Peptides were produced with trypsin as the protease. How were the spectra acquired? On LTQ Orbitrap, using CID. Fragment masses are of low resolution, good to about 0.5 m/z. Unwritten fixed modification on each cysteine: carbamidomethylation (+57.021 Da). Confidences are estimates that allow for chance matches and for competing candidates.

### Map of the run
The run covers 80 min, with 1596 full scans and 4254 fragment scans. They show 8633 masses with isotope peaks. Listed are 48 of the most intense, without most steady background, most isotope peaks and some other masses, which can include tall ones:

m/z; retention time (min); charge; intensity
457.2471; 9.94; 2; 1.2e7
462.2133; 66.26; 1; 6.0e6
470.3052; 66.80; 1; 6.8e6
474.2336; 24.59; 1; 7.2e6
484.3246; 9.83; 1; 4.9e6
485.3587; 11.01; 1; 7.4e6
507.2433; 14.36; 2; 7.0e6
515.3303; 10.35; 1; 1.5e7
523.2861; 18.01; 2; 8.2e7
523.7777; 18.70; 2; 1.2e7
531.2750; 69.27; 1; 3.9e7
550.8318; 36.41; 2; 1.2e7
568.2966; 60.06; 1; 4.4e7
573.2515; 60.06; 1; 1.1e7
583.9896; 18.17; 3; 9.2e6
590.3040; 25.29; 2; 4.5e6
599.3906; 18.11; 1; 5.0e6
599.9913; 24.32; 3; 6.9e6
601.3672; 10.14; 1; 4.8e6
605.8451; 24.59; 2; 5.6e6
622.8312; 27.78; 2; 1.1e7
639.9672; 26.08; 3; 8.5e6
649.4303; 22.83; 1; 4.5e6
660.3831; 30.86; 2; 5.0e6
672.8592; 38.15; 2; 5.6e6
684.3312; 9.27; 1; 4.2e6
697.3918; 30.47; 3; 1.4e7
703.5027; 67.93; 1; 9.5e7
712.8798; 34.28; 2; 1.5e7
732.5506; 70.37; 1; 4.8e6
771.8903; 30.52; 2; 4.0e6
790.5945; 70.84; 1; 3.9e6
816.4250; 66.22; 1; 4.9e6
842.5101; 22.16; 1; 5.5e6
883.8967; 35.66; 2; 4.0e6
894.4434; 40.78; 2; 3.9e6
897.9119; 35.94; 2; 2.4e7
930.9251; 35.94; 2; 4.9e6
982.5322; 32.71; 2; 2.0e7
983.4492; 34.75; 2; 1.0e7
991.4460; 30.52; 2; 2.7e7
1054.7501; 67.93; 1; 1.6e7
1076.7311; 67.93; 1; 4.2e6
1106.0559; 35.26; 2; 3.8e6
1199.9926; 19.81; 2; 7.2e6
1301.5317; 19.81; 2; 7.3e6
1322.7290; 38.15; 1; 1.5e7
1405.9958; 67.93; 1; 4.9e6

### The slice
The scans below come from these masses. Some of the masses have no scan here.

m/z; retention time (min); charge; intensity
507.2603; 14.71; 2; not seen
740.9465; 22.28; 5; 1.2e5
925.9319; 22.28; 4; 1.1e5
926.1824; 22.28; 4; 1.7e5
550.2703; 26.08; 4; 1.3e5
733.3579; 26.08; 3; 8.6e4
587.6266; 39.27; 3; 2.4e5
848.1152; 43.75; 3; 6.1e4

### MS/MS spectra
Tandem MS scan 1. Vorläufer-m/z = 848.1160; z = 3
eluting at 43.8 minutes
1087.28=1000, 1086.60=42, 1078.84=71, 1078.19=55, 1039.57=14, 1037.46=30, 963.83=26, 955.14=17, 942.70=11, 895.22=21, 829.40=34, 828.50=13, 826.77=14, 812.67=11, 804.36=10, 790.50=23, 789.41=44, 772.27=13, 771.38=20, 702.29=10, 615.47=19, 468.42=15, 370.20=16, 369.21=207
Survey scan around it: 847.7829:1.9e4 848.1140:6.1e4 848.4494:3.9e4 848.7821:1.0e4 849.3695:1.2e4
Peak identities: y3 +PPR 369.21, b19^2 1037.46, b20^2 +V 1087.28, b20-H2O^2 1078.19, y3 M+1 370.20
Likeliest peptide: DLHVPIPAVAEM(+15.99)NPNVNVFVPPR selected as M+1
Conf.: 0.60
Next best: DLHVPIPAVAEM(+15.99)NPNVN(+0.98)VFVPPR (prob. 0.10); DLHVPIPAVAEM(+15.99)NPN(+0.98)VNVFVPPR (prob. 0.10)

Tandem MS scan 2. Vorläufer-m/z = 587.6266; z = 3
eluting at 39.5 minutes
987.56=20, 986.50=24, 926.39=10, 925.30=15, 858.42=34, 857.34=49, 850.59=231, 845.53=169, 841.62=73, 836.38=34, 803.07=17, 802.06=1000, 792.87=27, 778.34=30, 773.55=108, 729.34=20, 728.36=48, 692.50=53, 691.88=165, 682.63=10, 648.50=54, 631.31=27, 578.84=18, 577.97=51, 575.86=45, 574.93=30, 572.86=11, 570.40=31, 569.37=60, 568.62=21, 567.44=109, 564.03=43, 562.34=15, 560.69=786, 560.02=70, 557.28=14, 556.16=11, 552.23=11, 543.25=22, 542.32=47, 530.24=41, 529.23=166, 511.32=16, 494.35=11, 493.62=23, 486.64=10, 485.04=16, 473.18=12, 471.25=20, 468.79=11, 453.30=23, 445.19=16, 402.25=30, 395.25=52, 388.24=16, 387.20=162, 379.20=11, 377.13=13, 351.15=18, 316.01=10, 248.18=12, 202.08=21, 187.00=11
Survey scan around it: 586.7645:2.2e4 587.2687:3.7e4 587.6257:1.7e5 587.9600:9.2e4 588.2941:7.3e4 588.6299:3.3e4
Peak identities: -
Likeliest peptide: none found

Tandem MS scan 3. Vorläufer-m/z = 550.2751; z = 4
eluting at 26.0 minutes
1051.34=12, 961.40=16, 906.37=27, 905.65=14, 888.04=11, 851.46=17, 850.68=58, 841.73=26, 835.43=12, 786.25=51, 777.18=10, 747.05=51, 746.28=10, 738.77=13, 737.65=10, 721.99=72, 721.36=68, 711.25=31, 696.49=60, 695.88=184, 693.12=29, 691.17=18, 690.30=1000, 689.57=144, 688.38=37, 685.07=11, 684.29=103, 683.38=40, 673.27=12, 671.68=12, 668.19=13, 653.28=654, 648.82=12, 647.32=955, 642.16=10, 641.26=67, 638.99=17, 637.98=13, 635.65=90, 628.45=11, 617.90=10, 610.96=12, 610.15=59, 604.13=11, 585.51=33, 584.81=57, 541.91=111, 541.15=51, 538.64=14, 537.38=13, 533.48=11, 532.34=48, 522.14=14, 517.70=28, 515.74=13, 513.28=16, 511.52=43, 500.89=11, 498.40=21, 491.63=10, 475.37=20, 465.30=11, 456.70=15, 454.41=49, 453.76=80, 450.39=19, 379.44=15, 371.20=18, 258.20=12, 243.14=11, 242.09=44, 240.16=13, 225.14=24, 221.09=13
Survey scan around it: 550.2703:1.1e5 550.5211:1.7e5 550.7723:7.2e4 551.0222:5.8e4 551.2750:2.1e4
Peak identities: y6 688.38, y8 +AF 906.37, y8^2 453.76, y9^2 +D 511.52, y10^2 +F 584.81, y11^2 +T 635.65, y12^2 +D 693.12, y13^2 +G 721.36, y15^2 +EE 850.68, y17^3 +EK 653.28, y18^3 +Q 695.88, b2 +IQ 242.09, b2-NH3 225.14, y12-NH3^2 or y12-H2O^2 684.29
Likeliest peptide: IQEKEEGDTFDAFGNKIEK
Conf.: 0.99
Next best: none

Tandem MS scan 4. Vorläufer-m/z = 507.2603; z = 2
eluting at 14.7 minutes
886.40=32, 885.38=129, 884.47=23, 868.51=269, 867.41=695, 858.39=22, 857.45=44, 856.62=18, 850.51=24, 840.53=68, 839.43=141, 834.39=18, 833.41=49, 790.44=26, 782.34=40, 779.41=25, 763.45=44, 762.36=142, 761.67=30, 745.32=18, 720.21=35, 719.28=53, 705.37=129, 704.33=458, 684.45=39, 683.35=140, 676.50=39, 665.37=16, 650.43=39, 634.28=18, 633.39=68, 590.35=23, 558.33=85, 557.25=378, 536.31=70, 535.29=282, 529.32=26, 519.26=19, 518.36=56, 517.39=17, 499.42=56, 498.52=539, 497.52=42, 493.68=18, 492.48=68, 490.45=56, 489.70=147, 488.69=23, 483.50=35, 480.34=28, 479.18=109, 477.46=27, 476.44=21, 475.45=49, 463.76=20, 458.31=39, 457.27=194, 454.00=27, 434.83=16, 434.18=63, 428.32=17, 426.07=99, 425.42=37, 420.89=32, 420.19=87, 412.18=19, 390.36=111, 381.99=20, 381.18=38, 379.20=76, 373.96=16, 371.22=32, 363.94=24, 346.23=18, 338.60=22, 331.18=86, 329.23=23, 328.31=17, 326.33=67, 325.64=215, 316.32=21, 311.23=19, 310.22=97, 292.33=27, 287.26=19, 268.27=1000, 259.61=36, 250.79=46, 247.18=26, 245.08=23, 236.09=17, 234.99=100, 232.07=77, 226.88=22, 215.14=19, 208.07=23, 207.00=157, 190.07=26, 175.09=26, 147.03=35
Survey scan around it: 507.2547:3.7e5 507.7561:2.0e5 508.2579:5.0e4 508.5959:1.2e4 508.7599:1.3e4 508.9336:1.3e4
Peak identities: y2 +YK 310.22, y3 +F 457.27, y5 +PE 683.35, y6 +R 839.43, y6^2 420.19, b2 +SS 175.09, b3 +R 331.18, b5 +PE 557.25, b6 +F 704.33, b7 +Y 867.41, a5 529.32, parent-H2O^2 498.52, y3 M+1 458.31, b5 M+1 558.33, y5 M+1 684.45, b6 M+1 705.37, y6 M+1 840.53, b7 M+1 868.51
Likeliest peptide: SSRPEFYK
Conf.: 0.90
Next best: none

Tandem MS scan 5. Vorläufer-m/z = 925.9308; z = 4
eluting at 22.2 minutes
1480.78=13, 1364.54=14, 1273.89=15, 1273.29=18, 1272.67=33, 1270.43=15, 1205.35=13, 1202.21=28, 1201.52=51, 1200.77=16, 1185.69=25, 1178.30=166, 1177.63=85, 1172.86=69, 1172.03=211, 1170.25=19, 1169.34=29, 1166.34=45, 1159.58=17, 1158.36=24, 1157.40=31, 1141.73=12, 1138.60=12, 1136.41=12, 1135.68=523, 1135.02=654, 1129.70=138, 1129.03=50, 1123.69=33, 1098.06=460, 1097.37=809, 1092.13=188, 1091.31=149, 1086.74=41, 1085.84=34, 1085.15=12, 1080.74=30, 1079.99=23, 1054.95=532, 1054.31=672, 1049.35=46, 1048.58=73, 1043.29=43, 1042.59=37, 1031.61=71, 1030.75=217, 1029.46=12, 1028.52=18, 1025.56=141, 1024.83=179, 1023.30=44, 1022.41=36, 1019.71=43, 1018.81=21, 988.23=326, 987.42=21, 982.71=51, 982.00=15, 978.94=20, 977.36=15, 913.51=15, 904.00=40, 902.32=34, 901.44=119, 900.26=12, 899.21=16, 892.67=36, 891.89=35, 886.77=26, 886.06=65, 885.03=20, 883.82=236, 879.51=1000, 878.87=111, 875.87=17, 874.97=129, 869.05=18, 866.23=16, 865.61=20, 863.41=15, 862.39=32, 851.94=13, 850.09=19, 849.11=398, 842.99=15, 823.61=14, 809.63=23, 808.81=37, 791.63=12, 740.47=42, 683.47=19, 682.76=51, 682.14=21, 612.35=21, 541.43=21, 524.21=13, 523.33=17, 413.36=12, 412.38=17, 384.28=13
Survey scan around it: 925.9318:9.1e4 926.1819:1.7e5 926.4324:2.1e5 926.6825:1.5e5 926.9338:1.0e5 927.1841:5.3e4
Peak identities: y7 862.39, y17^2 978.94, y18^2 +S 1022.41, y19^2 +D 1079.99, y22^2 +PCK 1272.67, y22^3 849.11, y25^3 +CQE 988.23, y26^3 +Q 1030.75, y27^3 +A 1054.31, y28^3 +E 1097.37, y29^3 +L 1135.02, y30^3 +Q 1177.63, b5 541.43, b6 +A 612.35, b10 1157.40, y28-H2O^3 1091.31, y26-H2O^3 or y26-NH3^3 1024.83, y30-NH3^3 or y30-H2O^3 1172.03, y7 M+1 863.41, b10 M+1 1158.36
Likeliest peptide: VAQLEAQCQEPCKDSVQIHDTTGKDCQEIANK
Conf.: 0.99
Next best: none

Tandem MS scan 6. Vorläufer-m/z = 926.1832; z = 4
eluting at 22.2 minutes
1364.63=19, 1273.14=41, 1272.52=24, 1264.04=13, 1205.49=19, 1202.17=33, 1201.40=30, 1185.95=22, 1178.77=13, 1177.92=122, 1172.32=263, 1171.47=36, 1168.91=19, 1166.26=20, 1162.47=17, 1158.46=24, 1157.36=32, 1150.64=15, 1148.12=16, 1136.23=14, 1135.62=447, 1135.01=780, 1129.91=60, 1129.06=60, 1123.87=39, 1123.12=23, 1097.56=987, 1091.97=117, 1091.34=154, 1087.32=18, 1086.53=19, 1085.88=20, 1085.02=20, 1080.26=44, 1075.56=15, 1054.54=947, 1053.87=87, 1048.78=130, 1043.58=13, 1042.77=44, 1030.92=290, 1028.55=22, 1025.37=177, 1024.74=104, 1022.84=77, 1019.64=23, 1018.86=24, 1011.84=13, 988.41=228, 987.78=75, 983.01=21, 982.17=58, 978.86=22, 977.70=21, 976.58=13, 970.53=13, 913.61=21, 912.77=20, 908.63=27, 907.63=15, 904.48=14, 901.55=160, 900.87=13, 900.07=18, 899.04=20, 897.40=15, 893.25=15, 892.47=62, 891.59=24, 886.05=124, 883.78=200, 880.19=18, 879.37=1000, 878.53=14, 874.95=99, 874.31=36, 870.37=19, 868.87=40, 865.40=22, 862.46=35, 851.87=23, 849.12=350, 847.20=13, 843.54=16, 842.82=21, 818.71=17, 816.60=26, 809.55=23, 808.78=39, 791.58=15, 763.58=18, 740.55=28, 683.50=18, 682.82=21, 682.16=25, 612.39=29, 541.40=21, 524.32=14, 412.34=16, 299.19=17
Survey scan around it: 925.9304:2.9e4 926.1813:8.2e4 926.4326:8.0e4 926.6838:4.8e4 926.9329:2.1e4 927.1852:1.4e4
Peak identities: y7 862.46, y22^2 1272.52, y22^3 849.12, y26^3 1030.92, y27^3 +A 1054.54, y28^3 +E 1097.56, y29^3 +L 1135.01, y30^3 +Q 1177.92, b5 541.40, b6 +A 612.39, b9 +QCQ 1028.55, y28-H2O^3 1091.34
Likeliest peptide: VAQLEAQCQEPCKDSVQIHDTTGKDCQEIANK selected as M+1
Conf.: 0.75
Next best: VAQLEAQCQEPCKDSVQ(+0.98)IHDTTGKDCQEIANK (prob. 0.10)

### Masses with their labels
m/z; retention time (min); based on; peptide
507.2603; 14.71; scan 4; SSRPEFYK
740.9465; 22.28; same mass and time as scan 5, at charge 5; VAQLEAQCQEPCKDSVQIHDTTGKDCQEIANK
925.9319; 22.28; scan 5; VAQLEAQCQEPCKDSVQIHDTTGKDCQEIANK
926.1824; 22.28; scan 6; VAQLEAQCQEPCKDSVQIHDTTGKDCQEIANK selected as M+1 (modification uncertain)
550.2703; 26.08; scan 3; IQEKEEGDTFDAFGNKIEK
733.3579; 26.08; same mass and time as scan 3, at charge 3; IQEKEEGDTFDAFGNKIEK
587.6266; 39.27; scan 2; unknown
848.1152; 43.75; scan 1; DLHVPIPAVAEM(+15.99)NPNVNVFVPPR selected as M+1 (uncertain)